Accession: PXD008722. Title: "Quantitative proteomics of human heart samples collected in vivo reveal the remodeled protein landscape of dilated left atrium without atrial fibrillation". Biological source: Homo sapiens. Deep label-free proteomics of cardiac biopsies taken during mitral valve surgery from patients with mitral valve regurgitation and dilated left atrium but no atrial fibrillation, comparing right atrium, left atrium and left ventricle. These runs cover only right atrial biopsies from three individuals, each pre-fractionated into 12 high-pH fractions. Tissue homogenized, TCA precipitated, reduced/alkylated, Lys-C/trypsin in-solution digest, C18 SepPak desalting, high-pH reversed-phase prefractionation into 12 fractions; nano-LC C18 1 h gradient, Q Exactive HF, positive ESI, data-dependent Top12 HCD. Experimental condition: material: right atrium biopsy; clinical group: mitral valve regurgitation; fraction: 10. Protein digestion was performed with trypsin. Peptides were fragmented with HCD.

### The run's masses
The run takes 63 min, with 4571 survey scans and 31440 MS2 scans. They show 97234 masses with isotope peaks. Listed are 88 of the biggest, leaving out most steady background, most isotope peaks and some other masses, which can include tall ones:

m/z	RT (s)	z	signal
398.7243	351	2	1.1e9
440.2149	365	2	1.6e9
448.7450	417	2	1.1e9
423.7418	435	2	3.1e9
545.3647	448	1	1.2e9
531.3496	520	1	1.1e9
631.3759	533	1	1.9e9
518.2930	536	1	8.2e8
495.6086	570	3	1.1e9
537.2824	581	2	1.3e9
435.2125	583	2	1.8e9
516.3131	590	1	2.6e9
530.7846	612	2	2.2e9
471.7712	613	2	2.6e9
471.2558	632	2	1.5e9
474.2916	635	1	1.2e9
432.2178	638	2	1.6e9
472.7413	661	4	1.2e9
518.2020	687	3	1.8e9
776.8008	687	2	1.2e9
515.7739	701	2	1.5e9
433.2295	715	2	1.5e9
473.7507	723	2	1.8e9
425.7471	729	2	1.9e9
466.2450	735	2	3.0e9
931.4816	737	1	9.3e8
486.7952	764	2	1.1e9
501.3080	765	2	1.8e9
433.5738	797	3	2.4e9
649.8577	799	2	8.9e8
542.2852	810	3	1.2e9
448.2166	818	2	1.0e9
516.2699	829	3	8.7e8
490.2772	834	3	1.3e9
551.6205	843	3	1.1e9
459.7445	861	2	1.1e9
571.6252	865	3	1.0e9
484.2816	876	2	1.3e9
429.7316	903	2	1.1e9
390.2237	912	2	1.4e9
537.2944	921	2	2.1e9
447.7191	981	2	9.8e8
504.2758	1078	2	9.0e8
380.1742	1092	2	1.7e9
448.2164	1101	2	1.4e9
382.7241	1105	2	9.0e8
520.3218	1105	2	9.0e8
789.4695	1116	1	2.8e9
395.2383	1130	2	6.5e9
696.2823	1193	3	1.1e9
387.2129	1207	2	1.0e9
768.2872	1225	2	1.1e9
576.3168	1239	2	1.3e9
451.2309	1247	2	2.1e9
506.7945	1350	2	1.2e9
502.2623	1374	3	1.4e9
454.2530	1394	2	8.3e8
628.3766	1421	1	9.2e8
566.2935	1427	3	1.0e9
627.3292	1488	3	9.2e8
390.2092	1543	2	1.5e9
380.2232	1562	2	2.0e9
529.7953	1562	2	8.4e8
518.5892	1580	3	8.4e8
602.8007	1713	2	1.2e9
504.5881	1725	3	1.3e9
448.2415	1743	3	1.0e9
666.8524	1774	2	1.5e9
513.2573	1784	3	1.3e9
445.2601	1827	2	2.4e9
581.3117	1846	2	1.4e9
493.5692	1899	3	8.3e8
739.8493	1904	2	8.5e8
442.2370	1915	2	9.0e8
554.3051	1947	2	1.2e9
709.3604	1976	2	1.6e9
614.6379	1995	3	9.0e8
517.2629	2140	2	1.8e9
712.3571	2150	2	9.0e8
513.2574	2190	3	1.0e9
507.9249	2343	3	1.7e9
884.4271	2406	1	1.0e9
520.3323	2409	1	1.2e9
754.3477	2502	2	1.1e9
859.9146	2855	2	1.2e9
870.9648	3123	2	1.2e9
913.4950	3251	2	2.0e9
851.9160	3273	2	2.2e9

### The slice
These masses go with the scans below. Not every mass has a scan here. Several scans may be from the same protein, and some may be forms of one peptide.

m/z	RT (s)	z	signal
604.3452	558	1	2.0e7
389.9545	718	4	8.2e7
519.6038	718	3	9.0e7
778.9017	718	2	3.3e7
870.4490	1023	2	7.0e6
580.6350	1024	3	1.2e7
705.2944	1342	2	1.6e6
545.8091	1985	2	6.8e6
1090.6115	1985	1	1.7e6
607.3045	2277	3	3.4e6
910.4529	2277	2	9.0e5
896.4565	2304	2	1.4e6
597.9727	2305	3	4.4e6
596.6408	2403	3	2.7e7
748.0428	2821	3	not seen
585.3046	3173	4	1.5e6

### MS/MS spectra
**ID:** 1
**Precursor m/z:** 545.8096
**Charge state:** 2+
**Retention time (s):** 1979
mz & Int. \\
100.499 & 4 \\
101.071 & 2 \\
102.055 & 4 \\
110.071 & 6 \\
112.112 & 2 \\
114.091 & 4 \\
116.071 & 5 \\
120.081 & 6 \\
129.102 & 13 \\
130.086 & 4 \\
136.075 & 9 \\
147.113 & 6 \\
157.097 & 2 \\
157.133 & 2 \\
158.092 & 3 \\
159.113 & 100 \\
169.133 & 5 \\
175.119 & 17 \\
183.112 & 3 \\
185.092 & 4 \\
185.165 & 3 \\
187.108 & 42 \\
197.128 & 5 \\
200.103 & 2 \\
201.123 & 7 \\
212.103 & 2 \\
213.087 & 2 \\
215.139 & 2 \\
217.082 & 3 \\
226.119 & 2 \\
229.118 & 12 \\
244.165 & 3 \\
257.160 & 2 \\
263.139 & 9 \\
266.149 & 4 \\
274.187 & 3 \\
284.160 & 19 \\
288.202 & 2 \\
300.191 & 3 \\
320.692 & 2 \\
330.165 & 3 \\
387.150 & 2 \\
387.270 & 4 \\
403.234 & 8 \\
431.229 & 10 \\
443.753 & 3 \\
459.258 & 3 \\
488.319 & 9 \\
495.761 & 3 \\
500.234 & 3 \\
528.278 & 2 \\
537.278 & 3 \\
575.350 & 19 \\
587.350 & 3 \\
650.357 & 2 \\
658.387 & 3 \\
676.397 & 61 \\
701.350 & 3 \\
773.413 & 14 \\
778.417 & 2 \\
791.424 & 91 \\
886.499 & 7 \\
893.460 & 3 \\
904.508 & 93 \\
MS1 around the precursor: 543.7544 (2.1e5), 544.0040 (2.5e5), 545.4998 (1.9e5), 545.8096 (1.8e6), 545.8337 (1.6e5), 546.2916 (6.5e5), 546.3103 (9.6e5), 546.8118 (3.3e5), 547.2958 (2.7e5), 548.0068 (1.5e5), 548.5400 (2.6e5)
Assignment: SVIDTSTIVR, very strong
Source protein: Striatin (STRN, O43815)
Interpreted peaks: 159.113 -> a2; 904.508 -> y8; 791.424 -> y7; 676.397 -> y6; 187.108 -> b2; 575.350 -> y5; 175.119 -> y1; 773.413 -> y7-18; 229.118 -> internal ID; 488.319 -> y4; 201.123 -> internal ID-28; 886.499 -> y8-18; 197.128 -> internal TI-18; 387.270 -> y3; 217.082 -> internal DT; 443.753 -> y8-18^2; 274.187 -> y2; 158.092 -> y1-17; 330.165 -> internal IDT; 658.387 -> y6-18; 300.191 -> b3; 257.160 -> y2-17; 215.139 -> internal TI

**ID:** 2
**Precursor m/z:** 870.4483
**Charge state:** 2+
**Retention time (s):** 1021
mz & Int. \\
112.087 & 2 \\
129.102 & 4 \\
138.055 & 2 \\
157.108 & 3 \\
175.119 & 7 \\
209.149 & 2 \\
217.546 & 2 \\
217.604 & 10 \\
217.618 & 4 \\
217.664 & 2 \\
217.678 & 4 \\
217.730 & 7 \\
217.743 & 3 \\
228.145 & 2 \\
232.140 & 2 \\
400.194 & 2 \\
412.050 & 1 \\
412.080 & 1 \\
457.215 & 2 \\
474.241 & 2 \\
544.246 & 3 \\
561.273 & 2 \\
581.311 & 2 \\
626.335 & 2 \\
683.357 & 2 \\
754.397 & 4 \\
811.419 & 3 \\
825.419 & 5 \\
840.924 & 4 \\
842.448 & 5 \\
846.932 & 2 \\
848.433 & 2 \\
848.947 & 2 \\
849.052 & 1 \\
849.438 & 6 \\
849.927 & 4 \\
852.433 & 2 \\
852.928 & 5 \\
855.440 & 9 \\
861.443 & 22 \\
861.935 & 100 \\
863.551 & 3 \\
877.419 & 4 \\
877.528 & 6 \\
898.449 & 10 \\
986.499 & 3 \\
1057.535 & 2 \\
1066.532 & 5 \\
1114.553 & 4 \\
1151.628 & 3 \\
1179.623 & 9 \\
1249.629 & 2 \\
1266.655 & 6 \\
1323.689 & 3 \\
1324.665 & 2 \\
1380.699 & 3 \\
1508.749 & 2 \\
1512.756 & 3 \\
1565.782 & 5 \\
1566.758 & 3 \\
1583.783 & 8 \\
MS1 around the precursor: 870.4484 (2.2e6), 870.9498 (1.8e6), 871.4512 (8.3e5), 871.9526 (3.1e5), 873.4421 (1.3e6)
Assignment: RAGGGGGLGAGSPALSGGQGR, very strong
Source protein: Ras-related protein Rab-12 (RAB12, Q6IQ22)
Interpreted peaks: 861.935 -> parent-17^2; 861.443 -> parent-18^2; 898.449 -> b12; 1179.623 -> b15; 1583.783 -> y20; 175.119 -> y1; 1266.655 -> b16; 842.448 -> y9; 1066.532 -> b14; 825.419 -> y9-17; 1565.782 -> b20; 1114.553 -> y13; 754.397 -> b10; 986.499 -> y11; 1151.628 -> a15; 544.246 -> y6-17; 157.108 -> y1-18; 1566.758 -> y20-17; 1380.699 -> b18; 811.419 -> b11; 1512.756 -> y19; 1508.749 -> b19; 626.335 -> b8; 1057.535 -> y12; 683.357 -> b9; 457.215 -> y5-17; 474.241 -> y5; 561.273 -> y6; 112.087 -> imm(R-17); 1249.629 -> b16-17; 232.140 -> y2; 228.145 -> b2; 1324.665 -> y16-17; 581.311 -> b15-18^2; 400.194 -> y4-17

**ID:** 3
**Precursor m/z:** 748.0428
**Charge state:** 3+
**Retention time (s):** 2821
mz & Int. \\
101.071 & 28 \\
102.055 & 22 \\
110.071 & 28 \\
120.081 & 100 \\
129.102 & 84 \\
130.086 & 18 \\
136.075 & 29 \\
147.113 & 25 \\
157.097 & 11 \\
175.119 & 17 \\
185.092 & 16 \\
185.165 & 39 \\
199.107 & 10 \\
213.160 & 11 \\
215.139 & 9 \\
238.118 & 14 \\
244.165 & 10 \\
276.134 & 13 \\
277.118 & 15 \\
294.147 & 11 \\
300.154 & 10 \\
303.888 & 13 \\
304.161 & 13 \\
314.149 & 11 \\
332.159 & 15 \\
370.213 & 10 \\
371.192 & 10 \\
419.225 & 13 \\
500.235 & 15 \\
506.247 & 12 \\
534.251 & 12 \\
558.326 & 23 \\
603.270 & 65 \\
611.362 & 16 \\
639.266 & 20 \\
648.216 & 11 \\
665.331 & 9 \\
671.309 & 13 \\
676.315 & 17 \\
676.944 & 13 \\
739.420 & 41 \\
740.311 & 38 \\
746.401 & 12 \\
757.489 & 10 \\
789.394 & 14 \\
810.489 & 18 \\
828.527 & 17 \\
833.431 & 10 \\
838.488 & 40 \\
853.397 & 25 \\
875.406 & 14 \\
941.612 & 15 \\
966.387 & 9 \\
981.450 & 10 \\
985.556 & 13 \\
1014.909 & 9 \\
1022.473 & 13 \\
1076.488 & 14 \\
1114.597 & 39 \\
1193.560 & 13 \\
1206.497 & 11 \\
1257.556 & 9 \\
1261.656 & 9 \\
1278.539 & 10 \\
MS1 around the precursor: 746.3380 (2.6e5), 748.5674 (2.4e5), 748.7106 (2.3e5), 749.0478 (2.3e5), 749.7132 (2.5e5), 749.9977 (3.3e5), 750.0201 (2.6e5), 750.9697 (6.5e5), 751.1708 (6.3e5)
Assignment: IRQNVQVFEFQLTSEEM(ox)K, very strong
Source protein: Aldo-keto reductase family 1 member C1 (AKR1C1, Q04828) (or a close relative)
Interpreted peaks: 120.081 -> imm(F); 129.102 -> y1-18; 739.420 -> b6; 838.488 -> b7; 1114.597 -> b9; 740.311 -> y6; 101.071 -> imm(Q); 147.113 -> y1; 853.397 -> y7; 102.055 -> imm(E); 639.266 -> y5; 130.086 -> y1-17; 810.489 -> a7; 676.315 -> y6-64; 611.362 -> b5; 277.118 -> y2-17; 789.394 -> y7-64; 1193.560 -> y10-64; 985.556 -> b8; 294.147 -> y2; 370.213 -> b6^2; 981.450 -> y8; 1257.556 -> y10; 1261.656 -> b10

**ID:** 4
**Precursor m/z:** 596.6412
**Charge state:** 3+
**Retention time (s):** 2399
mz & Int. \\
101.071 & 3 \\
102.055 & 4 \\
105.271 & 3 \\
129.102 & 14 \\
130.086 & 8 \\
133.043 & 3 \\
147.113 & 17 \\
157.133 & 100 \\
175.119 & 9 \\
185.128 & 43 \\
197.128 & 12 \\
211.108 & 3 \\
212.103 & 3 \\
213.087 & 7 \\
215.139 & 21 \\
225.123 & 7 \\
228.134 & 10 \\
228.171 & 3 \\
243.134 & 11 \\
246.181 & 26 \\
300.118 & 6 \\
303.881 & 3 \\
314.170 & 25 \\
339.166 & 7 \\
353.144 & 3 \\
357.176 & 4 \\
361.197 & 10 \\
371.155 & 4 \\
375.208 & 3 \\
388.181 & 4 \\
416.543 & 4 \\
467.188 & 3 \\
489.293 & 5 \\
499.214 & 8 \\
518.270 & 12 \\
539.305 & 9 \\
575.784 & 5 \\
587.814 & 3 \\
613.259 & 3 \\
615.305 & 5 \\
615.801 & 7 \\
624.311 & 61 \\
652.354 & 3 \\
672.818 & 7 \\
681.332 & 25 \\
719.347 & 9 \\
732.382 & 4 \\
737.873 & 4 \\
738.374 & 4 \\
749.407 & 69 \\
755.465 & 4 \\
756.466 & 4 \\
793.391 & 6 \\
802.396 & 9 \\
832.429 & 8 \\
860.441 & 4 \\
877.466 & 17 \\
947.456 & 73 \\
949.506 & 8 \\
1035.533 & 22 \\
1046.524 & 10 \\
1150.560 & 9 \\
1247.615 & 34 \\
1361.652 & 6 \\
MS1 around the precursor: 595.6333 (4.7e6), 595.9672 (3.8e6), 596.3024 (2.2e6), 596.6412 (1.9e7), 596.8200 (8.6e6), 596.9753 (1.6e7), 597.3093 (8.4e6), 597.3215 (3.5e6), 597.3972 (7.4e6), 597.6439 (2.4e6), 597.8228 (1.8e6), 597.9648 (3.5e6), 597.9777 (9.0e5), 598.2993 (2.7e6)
Assignment: AIEINPDSAQPYKWR, very strong
Source protein: Hsc70-interacting protein (ST13, P50502) (or a close relative)
Interpreted peaks: 157.133 -> a2; 749.407 -> y5; 624.311 -> y10^2; 185.128 -> b2; 1247.615 -> y10; 314.170 -> b3; 681.332 -> y11^2; 1035.533 -> y8; 215.139 -> internal IE-28; 877.466 -> y6; 518.270 -> y8^2; 243.134 -> internal IE; 228.134 -> internal IN; 361.197 -> y2; 1150.560 -> y9; 802.396 -> y13^2; 175.119 -> y1; 499.214 -> internal PDSAQ; 225.123 -> internal IE-18; 339.166 -> internal EIN-18; 672.818 -> y11-17^2; 213.087 -> internal PD; 615.801 -> y10-17^2; 793.391 -> y13-18^2; 1361.652 -> y11; 300.118 -> internal PDS; 575.784 -> y9^2; 615.305 -> y10-18^2; 489.293 -> y3; 102.055 -> imm(E); 738.374 -> y12^2 isotope; 737.873 -> y12^2; 357.176 -> internal EIN; 860.441 -> y6-17; 371.155 -> internal PDSA; 732.382 -> y5-17; 212.103 -> internal NP; 375.208 -> y5^2; 101.071 -> imm(Q); 652.354 -> y4

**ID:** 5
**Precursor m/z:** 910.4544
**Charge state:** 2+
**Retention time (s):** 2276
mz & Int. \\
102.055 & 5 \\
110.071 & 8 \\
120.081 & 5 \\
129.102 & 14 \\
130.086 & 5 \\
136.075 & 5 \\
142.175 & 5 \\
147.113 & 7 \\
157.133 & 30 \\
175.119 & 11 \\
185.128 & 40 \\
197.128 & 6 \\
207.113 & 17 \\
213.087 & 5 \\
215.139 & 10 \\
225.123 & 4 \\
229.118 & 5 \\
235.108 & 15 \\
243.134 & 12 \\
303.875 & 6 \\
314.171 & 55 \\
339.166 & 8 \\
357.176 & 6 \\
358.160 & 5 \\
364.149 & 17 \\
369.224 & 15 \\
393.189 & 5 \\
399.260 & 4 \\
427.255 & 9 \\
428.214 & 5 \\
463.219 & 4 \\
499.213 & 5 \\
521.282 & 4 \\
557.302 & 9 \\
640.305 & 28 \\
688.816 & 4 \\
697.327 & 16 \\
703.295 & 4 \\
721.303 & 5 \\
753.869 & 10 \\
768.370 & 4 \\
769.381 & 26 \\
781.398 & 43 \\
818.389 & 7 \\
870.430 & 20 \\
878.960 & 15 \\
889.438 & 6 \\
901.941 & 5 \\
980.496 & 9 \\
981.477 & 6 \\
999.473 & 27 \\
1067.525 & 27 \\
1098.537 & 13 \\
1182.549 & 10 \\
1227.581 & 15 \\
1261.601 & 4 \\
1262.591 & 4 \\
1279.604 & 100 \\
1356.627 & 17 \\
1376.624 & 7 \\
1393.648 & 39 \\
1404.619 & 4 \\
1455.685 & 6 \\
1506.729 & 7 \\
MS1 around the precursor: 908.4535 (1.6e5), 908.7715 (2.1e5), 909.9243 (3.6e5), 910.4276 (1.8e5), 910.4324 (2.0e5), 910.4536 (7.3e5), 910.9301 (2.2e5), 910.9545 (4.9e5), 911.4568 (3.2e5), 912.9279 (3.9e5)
Against scan 4, the neutral mass is about 31.99 Da heavier. Recurring here: that scan's b2, b3 and y1. Moved by the same mass: that scan's y2 to 393.189, y3 to 521.282, y5 to 781.398, y8 to 1067.525, y9 to 1182.549.
Assignment: AIEINPDSAQPYKW(diox)R, strong
Source protein: Hsc70-interacting protein (ST13, P50502) (or a close relative)
Interpreted peaks: 1279.604 -> y10; 314.171 -> b3; 781.398 -> y5; 185.128 -> b2; 1393.648 -> y11; 157.133 -> a2; 640.305 -> y10^2; 1067.525 -> y8; 697.327 -> y11^2; 243.134 -> internal IE; 175.119 -> y1; 215.139 -> internal IE-28; 1182.549 -> y9; 753.869 -> y12^2; 427.255 -> b4; 980.496 -> y7; 339.166 -> internal EIN-18; 1506.729 -> y12; 1376.624 -> y11-17; 818.389 -> y13^2; 357.176 -> internal EIN; 901.941 -> parent-17^2; 102.055 -> imm(E); 213.087 -> internal PD; 393.189 -> y2; 136.075 -> imm(Y); 499.213 -> internal PDSAQ; 399.260 -> a4; 688.816 -> y11-17^2; 521.282 -> y3; 225.123 -> internal IE-18; 1261.601 -> y10-18

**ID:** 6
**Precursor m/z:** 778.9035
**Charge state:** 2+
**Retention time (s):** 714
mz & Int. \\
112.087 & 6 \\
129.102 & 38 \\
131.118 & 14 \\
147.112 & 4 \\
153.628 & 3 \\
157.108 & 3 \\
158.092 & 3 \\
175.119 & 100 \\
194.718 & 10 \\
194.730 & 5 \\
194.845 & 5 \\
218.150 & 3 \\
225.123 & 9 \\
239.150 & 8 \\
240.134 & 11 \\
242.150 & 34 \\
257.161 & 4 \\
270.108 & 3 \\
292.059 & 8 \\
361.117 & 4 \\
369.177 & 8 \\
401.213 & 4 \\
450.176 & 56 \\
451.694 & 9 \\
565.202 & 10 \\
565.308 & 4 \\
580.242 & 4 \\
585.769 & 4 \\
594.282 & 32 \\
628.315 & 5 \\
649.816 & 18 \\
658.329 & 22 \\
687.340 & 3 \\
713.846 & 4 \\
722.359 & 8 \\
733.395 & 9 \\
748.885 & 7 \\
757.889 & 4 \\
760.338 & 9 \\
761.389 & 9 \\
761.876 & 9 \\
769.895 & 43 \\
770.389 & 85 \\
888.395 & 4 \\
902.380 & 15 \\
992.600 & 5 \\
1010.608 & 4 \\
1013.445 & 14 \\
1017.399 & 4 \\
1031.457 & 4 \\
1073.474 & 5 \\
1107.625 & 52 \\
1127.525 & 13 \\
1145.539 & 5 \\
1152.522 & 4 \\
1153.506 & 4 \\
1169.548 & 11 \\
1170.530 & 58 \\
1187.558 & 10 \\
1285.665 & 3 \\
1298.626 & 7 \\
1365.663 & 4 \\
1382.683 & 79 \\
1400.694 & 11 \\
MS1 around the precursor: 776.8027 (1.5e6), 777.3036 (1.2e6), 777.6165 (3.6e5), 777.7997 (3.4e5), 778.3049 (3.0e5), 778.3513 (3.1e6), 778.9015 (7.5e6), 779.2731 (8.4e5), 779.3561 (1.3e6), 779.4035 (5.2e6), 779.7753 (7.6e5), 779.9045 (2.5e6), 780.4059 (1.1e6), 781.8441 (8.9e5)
Assignment: LQKPNAAIRDC(cam)DR, very strong
Source protein: Hsc70-interacting protein (ST13, P50502) (or a close relative)
Interpreted peaks: 175.119 -> y1; 770.389 -> parent-17^2; 1382.683 -> b12; 1170.530 -> y10-17; 450.176 -> y3; 1107.625 -> b10; 769.895 -> parent-18^2; 242.150 -> b2; 594.282 -> y10^2; 658.329 -> y11^2; 649.816 -> y11-17^2; 1169.548 -> y10-18; 565.202 -> y4; 1187.558 -> y10; 225.123 -> b2-17; 722.359 -> y12^2; 1298.626 -> y11-17; 112.087 -> imm(R-17); 1073.474 -> y9-17; 992.600 -> b9; 257.161 -> internal QK; 585.769 -> y10-17^2; 888.395 -> y7-17; 1365.663 -> b12-17; 713.846 -> y12-17^2; 157.108 -> y1-18; 158.092 -> y1-17

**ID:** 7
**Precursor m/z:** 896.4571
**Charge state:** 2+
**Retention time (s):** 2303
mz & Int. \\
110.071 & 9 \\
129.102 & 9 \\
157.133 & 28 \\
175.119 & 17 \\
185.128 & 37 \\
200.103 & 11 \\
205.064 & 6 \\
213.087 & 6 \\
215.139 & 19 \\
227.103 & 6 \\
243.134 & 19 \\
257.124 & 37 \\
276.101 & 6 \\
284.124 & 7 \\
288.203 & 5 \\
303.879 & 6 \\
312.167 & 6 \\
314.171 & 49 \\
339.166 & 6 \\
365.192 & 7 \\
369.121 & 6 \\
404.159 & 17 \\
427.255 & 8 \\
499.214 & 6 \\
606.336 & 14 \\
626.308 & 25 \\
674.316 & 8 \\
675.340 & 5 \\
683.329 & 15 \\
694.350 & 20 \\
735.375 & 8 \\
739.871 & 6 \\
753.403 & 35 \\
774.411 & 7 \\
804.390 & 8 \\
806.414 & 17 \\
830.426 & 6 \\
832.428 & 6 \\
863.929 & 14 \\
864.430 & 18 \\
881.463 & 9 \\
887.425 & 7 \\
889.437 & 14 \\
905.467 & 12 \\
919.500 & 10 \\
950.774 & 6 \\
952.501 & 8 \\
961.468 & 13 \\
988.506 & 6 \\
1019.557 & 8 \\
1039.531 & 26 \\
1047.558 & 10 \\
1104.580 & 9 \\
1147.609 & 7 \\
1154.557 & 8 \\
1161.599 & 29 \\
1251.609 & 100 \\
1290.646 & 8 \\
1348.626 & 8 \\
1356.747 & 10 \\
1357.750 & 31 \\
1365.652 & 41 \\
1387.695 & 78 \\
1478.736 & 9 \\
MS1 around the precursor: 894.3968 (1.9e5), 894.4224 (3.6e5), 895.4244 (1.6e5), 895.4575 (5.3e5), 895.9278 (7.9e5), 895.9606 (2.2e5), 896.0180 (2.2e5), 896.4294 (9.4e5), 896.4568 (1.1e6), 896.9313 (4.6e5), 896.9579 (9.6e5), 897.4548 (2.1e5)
Against scan 4, this peptide measures about 4.00 Da heavier. Shared peaks include that scan's b2, b3 and y1. Moved by the same mass: scan 4's y2 to 365.192, y5 to 753.403, y6 to 881.463, y8 to 1039.531, y9 to 1154.557.
Assignment: AIEINPDSAQPYKW(kyn)R, strong
Source protein: Hsc70-interacting protein (ST13, P50502) (or a close relative)
Interpreted peaks: 1251.609 -> y10; 314.171 -> b3; 1365.652 -> y11; 185.128 -> b2; 753.403 -> y5; 157.133 -> a2; 1039.531 -> y8; 626.308 -> y10^2; 215.139 -> internal IE-28; 243.134 -> internal IE; 864.430 -> y6-17; 175.119 -> y1; 683.329 -> y11^2; 200.103 -> internal AQ; 881.463 -> y6; 1478.736 -> y12; 1154.557 -> y9; 952.501 -> y7; 427.255 -> b4; 804.390 -> y13^2; 1348.626 -> y11-17; 365.192 -> y2; 739.871 -> y12^2; 499.214 -> internal PDSAQ; 213.087 -> internal PD

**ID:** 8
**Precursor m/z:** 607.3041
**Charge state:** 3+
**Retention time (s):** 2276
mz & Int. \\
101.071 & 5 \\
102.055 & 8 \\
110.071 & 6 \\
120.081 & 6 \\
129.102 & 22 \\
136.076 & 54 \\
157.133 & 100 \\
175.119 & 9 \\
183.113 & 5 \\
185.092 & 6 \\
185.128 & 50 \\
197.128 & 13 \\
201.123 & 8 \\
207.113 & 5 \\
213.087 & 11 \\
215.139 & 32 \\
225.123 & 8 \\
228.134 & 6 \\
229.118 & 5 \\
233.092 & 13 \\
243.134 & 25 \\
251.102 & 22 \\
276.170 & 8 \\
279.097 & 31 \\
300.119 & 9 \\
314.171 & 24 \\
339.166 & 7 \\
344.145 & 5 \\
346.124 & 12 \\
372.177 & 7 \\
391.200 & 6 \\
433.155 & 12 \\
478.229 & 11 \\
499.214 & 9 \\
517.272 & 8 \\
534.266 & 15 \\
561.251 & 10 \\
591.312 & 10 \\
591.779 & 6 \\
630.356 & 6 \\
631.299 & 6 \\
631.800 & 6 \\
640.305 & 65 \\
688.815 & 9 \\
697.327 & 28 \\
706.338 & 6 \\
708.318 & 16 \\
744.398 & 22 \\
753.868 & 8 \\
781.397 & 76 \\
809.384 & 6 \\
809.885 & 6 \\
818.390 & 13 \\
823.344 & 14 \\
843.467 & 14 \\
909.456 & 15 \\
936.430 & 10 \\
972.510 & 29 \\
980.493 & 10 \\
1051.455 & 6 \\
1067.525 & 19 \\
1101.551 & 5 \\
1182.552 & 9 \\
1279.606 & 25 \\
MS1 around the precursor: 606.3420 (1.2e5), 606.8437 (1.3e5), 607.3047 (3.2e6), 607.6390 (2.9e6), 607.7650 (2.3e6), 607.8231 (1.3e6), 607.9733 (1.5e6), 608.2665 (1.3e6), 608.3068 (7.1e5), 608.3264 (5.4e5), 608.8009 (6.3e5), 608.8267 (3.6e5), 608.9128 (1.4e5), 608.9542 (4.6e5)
The same neutral mass as scan 5, in a different charge state and at about the same time. Recurring here: that scan's y7, y8, y9, y10, y10^2, y11^2, y12^2 and y13^2.
Assignment: AIEINPDSAQPYKW(diox)R, strong
Source protein: Hsc70-interacting protein (ST13, P50502) (or a close relative)
Interpreted peaks: 157.133 -> a2; 781.397 -> y5; 640.305 -> y10^2; 136.076 -> imm(Y); 185.128 -> b2; 215.139 -> internal IE-28; 697.327 -> y11^2; 1279.606 -> y10; 243.134 -> internal IE; 314.171 -> b3; 1067.525 -> y8; 534.266 -> y8^2; 909.456 -> y6; 818.390 -> y13^2; 213.087 -> internal PD; 980.493 -> y7; 499.214 -> internal PDSAQ; 175.119 -> y1; 688.815 -> y11-17^2; 300.119 -> internal PDS; 1182.552 -> y9; 753.868 -> y12^2; 225.123 -> internal IE-18; 102.055 -> imm(E); 228.134 -> internal IN; 809.885 -> y13-17^2; 391.200 -> y5^2; 591.779 -> y9^2; 631.800 -> y10-18^2 isotope; 631.299 -> y10-18^2; 185.092 -> internal PD-28; 809.384 -> y13-18^2; 101.071 -> imm(Q)

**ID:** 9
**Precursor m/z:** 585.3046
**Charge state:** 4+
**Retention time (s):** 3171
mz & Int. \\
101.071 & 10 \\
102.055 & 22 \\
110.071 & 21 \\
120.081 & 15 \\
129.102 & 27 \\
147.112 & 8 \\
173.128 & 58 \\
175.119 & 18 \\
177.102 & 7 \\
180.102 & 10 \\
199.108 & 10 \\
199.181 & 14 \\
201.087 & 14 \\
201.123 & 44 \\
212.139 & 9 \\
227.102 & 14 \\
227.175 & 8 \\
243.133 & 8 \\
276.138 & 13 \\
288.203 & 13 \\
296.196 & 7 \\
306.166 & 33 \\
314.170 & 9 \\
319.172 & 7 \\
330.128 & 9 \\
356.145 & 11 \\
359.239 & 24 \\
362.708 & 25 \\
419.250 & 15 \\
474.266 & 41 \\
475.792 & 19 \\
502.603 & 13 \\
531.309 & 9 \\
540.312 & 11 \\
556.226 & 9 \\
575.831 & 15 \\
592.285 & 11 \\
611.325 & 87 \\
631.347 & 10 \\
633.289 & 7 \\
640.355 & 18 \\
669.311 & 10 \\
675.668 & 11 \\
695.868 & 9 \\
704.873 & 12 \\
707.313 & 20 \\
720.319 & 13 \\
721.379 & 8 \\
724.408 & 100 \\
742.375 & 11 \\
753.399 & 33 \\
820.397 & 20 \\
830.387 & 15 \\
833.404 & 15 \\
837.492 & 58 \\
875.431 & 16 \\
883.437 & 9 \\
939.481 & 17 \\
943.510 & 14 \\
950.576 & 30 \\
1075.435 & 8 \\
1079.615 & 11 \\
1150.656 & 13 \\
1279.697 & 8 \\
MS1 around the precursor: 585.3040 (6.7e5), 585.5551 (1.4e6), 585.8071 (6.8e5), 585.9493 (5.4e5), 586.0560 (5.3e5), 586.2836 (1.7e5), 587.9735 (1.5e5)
Assignment: LSIM(ox)KDEPEEAELILHDALR, very strong
Source protein: Tetratricopeptide repeat protein 19, mitochondrial (TTC19, Q6DKK2)
Interpreted peaks: 724.408 -> y6; 611.325 -> y5; 173.128 -> a2; 837.492 -> y7; 201.123 -> b2; 474.266 -> y4; 306.166 -> y5^2; 753.399 -> y13^2; 950.576 -> y8; 362.708 -> y6^2; 359.239 -> y3; 102.055 -> imm(E); 110.071 -> imm(H); 475.792 -> y8^2; 175.119 -> y1; 640.355 -> y11^2; 939.481 -> y16^2; 875.431 -> y15^2; 833.404 -> b7; 419.250 -> y7^2; 575.831 -> y10^2; 227.102 -> internal EP; 199.181 -> internal LI-28; 201.087 -> internal EA; 288.203 -> y2; 1150.656 -> y10; 502.603 -> y13^3; 276.138 -> internal M(ox)K; 704.873 -> y12^2; 356.145 -> internal EPE; 540.312 -> y9^2; 1079.615 -> y9; 742.375 -> y19^3; 675.668 -> y17^3; 669.311 -> internal PEEAEL; 199.108 -> internal EP-28; 631.347 -> y11-18^2; 330.128 -> internal EEA; 531.309 -> y9-18^2; 556.226 -> internal PEEAE; 314.170 -> internal AEL; 695.868 -> y12-18^2; 227.175 -> internal LI; 1279.697 -> y11; 243.133 -> internal EL; 296.196 -> b3-18

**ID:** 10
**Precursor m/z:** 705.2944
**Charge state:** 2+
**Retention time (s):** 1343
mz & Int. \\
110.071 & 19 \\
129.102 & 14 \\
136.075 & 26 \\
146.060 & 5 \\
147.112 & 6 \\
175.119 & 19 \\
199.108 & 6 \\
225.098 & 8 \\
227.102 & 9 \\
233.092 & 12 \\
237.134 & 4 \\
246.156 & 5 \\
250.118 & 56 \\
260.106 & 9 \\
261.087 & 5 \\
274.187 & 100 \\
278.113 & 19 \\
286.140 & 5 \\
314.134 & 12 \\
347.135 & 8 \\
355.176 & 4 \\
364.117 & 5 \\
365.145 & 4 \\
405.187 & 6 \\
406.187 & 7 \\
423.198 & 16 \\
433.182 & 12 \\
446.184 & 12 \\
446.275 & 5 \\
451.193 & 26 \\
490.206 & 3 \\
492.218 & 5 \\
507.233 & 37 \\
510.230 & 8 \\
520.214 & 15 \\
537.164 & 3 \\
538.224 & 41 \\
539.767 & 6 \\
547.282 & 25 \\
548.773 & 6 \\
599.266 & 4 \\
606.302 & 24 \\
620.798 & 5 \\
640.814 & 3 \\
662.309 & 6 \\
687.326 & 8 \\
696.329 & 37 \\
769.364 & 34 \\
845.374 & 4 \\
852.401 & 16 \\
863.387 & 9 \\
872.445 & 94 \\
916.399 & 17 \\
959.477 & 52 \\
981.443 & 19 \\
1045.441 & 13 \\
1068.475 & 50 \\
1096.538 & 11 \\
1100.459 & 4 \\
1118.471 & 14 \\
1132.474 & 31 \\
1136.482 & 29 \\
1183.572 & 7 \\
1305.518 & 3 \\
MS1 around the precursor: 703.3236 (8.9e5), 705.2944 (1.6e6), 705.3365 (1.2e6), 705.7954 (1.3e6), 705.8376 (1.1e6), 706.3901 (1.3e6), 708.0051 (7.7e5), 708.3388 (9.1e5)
Assignment: NYSEM(ox)YVTC(cam)AR, very strong
Source protein: Regucalcin (RGN, Q15493)
Interpreted peaks: 250.118 -> a2; 1068.475 -> y9-64; 507.233 -> y4; 769.364 -> y6; 1132.474 -> y9; 136.075 -> imm(Y); 606.302 -> y5; 981.443 -> y8-64; 175.119 -> y1; 278.113 -> b2; 916.399 -> y7; 852.401 -> y7-64; 1045.441 -> y8; 260.106 -> b2-18; 347.135 -> b3-18; 406.187 -> y3; 261.087 -> b2-17; 364.117 -> internal SEM(ox); 246.156 -> y2; 365.145 -> b3; 490.206 -> y4-17

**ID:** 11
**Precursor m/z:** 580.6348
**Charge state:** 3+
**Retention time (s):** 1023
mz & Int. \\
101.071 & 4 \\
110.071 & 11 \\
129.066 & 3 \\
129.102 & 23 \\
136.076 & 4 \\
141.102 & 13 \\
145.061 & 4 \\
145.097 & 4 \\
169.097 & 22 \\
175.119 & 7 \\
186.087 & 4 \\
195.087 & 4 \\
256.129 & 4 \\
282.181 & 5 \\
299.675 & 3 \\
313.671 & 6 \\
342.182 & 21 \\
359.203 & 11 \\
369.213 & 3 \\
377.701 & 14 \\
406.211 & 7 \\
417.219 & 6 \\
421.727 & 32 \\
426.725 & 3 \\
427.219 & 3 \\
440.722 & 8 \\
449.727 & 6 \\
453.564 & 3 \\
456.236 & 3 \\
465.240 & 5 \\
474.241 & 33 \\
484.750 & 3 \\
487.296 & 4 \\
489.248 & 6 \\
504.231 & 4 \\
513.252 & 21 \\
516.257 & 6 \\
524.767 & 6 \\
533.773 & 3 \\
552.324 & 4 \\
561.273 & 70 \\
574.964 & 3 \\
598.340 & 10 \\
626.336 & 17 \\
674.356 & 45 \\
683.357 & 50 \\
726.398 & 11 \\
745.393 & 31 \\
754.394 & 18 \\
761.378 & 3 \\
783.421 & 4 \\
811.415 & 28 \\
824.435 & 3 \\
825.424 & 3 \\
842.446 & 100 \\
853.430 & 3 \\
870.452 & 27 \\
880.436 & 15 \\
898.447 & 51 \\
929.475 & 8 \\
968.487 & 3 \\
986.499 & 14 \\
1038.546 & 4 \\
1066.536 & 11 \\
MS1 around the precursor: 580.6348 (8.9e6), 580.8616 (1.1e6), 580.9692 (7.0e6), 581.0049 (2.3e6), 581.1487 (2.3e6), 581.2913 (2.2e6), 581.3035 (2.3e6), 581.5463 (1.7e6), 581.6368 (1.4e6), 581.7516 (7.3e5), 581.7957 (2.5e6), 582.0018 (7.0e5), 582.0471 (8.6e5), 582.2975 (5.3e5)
Same neutral mass as scan 2, at another charge and at about the same time. The peaks in common include scan 2's b11, b12, b14, y1, y5, y6, y9 and y11.
Assignment: RAGGGGGLGAGSPALSGGQGR, very strong
Source protein: Ras-related protein Rab-12 (RAB12, Q6IQ22)
Interpreted peaks: 842.446 -> y9; 561.273 -> y6; 898.447 -> b12; 683.357 -> b9; 674.356 -> y7; 474.241 -> y5; 421.727 -> y9^2; 745.393 -> y8; 811.415 -> b11; 870.452 -> parent^2; 169.097 -> internal PA; 513.252 -> b7; 754.394 -> b10; 626.336 -> b8; 880.436 -> b12-18; 986.499 -> y11; 377.701 -> b10^2; 141.102 -> internal PA-28; 1066.536 -> b14; 726.398 -> a10; 598.340 -> a8; 440.722 -> b12-18^2; 929.475 -> y10; 406.211 -> b11^2; 175.119 -> y1; 489.248 -> b13-18^2; 313.671 -> b8^2; 524.767 -> b14-18^2; 417.219 -> y4; 449.727 -> b12^2; 282.181 -> internal PAL; 465.240 -> y10^2; 783.421 -> a11; 1038.546 -> a14; 145.061 -> internal GS; 256.129 -> internal SPA; 101.071 -> imm(Q); 186.087 -> internal GQ; 129.066 -> internal AG; 968.487 -> y11-18; 825.424 -> y9-17; 369.213 -> internal SPAL; 533.773 -> b14^2; 824.435 -> y9-18; 574.964 -> parent-17^3; 484.750 -> y11-18^2

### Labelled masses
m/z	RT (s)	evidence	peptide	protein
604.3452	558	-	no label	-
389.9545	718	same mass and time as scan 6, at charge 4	LQKPNAAIRDC(cam)DR	ST13 (or a close relative)
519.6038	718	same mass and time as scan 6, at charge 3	LQKPNAAIRDC(cam)DR	ST13 (or a close relative)
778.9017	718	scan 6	LQKPNAAIRDC(cam)DR	ST13 (or a close relative)
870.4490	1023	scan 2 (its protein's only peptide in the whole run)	RAGGGGGLGAGSPALSGGQGR	RAB12 (rests on one peptide)
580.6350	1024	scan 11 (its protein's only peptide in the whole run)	RAGGGGGLGAGSPALSGGQGR	RAB12 (rests on one peptide)
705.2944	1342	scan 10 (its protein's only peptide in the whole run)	NYSEM(ox)YVTC(cam)AR	RGN (rests on one peptide)
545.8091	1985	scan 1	SVIDTSTIVR	STRN
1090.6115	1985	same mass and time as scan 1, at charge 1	SVIDTSTIVR	STRN
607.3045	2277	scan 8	AIEINPDSAQPYKW(diox)R	ST13 (or a close relative)
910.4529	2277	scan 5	AIEINPDSAQPYKW(diox)R	ST13 (or a close relative)
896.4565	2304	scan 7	AIEINPDSAQPYKW(kyn)R	ST13 (or a close relative)
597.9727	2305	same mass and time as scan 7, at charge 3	AIEINPDSAQPYKW(kyn)R	ST13 (or a close relative)
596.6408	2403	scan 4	AIEINPDSAQPYKWR	ST13 (or a close relative)
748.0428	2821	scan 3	IRQNVQVFEFQLTSEEM(ox)K	AKR1C1 (or a close relative)
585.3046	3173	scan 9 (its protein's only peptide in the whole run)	LSIM(ox)KDEPEEAELILHDALR	TTC19 (rests on one peptide)

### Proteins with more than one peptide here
- Scans 4, 5, 6, 7 and 8: 2 peptides of Hsc70-interacting protein (ST13, P50502). These scans cover residues 161-188 of its 369 residues. Each could also come from a close relative.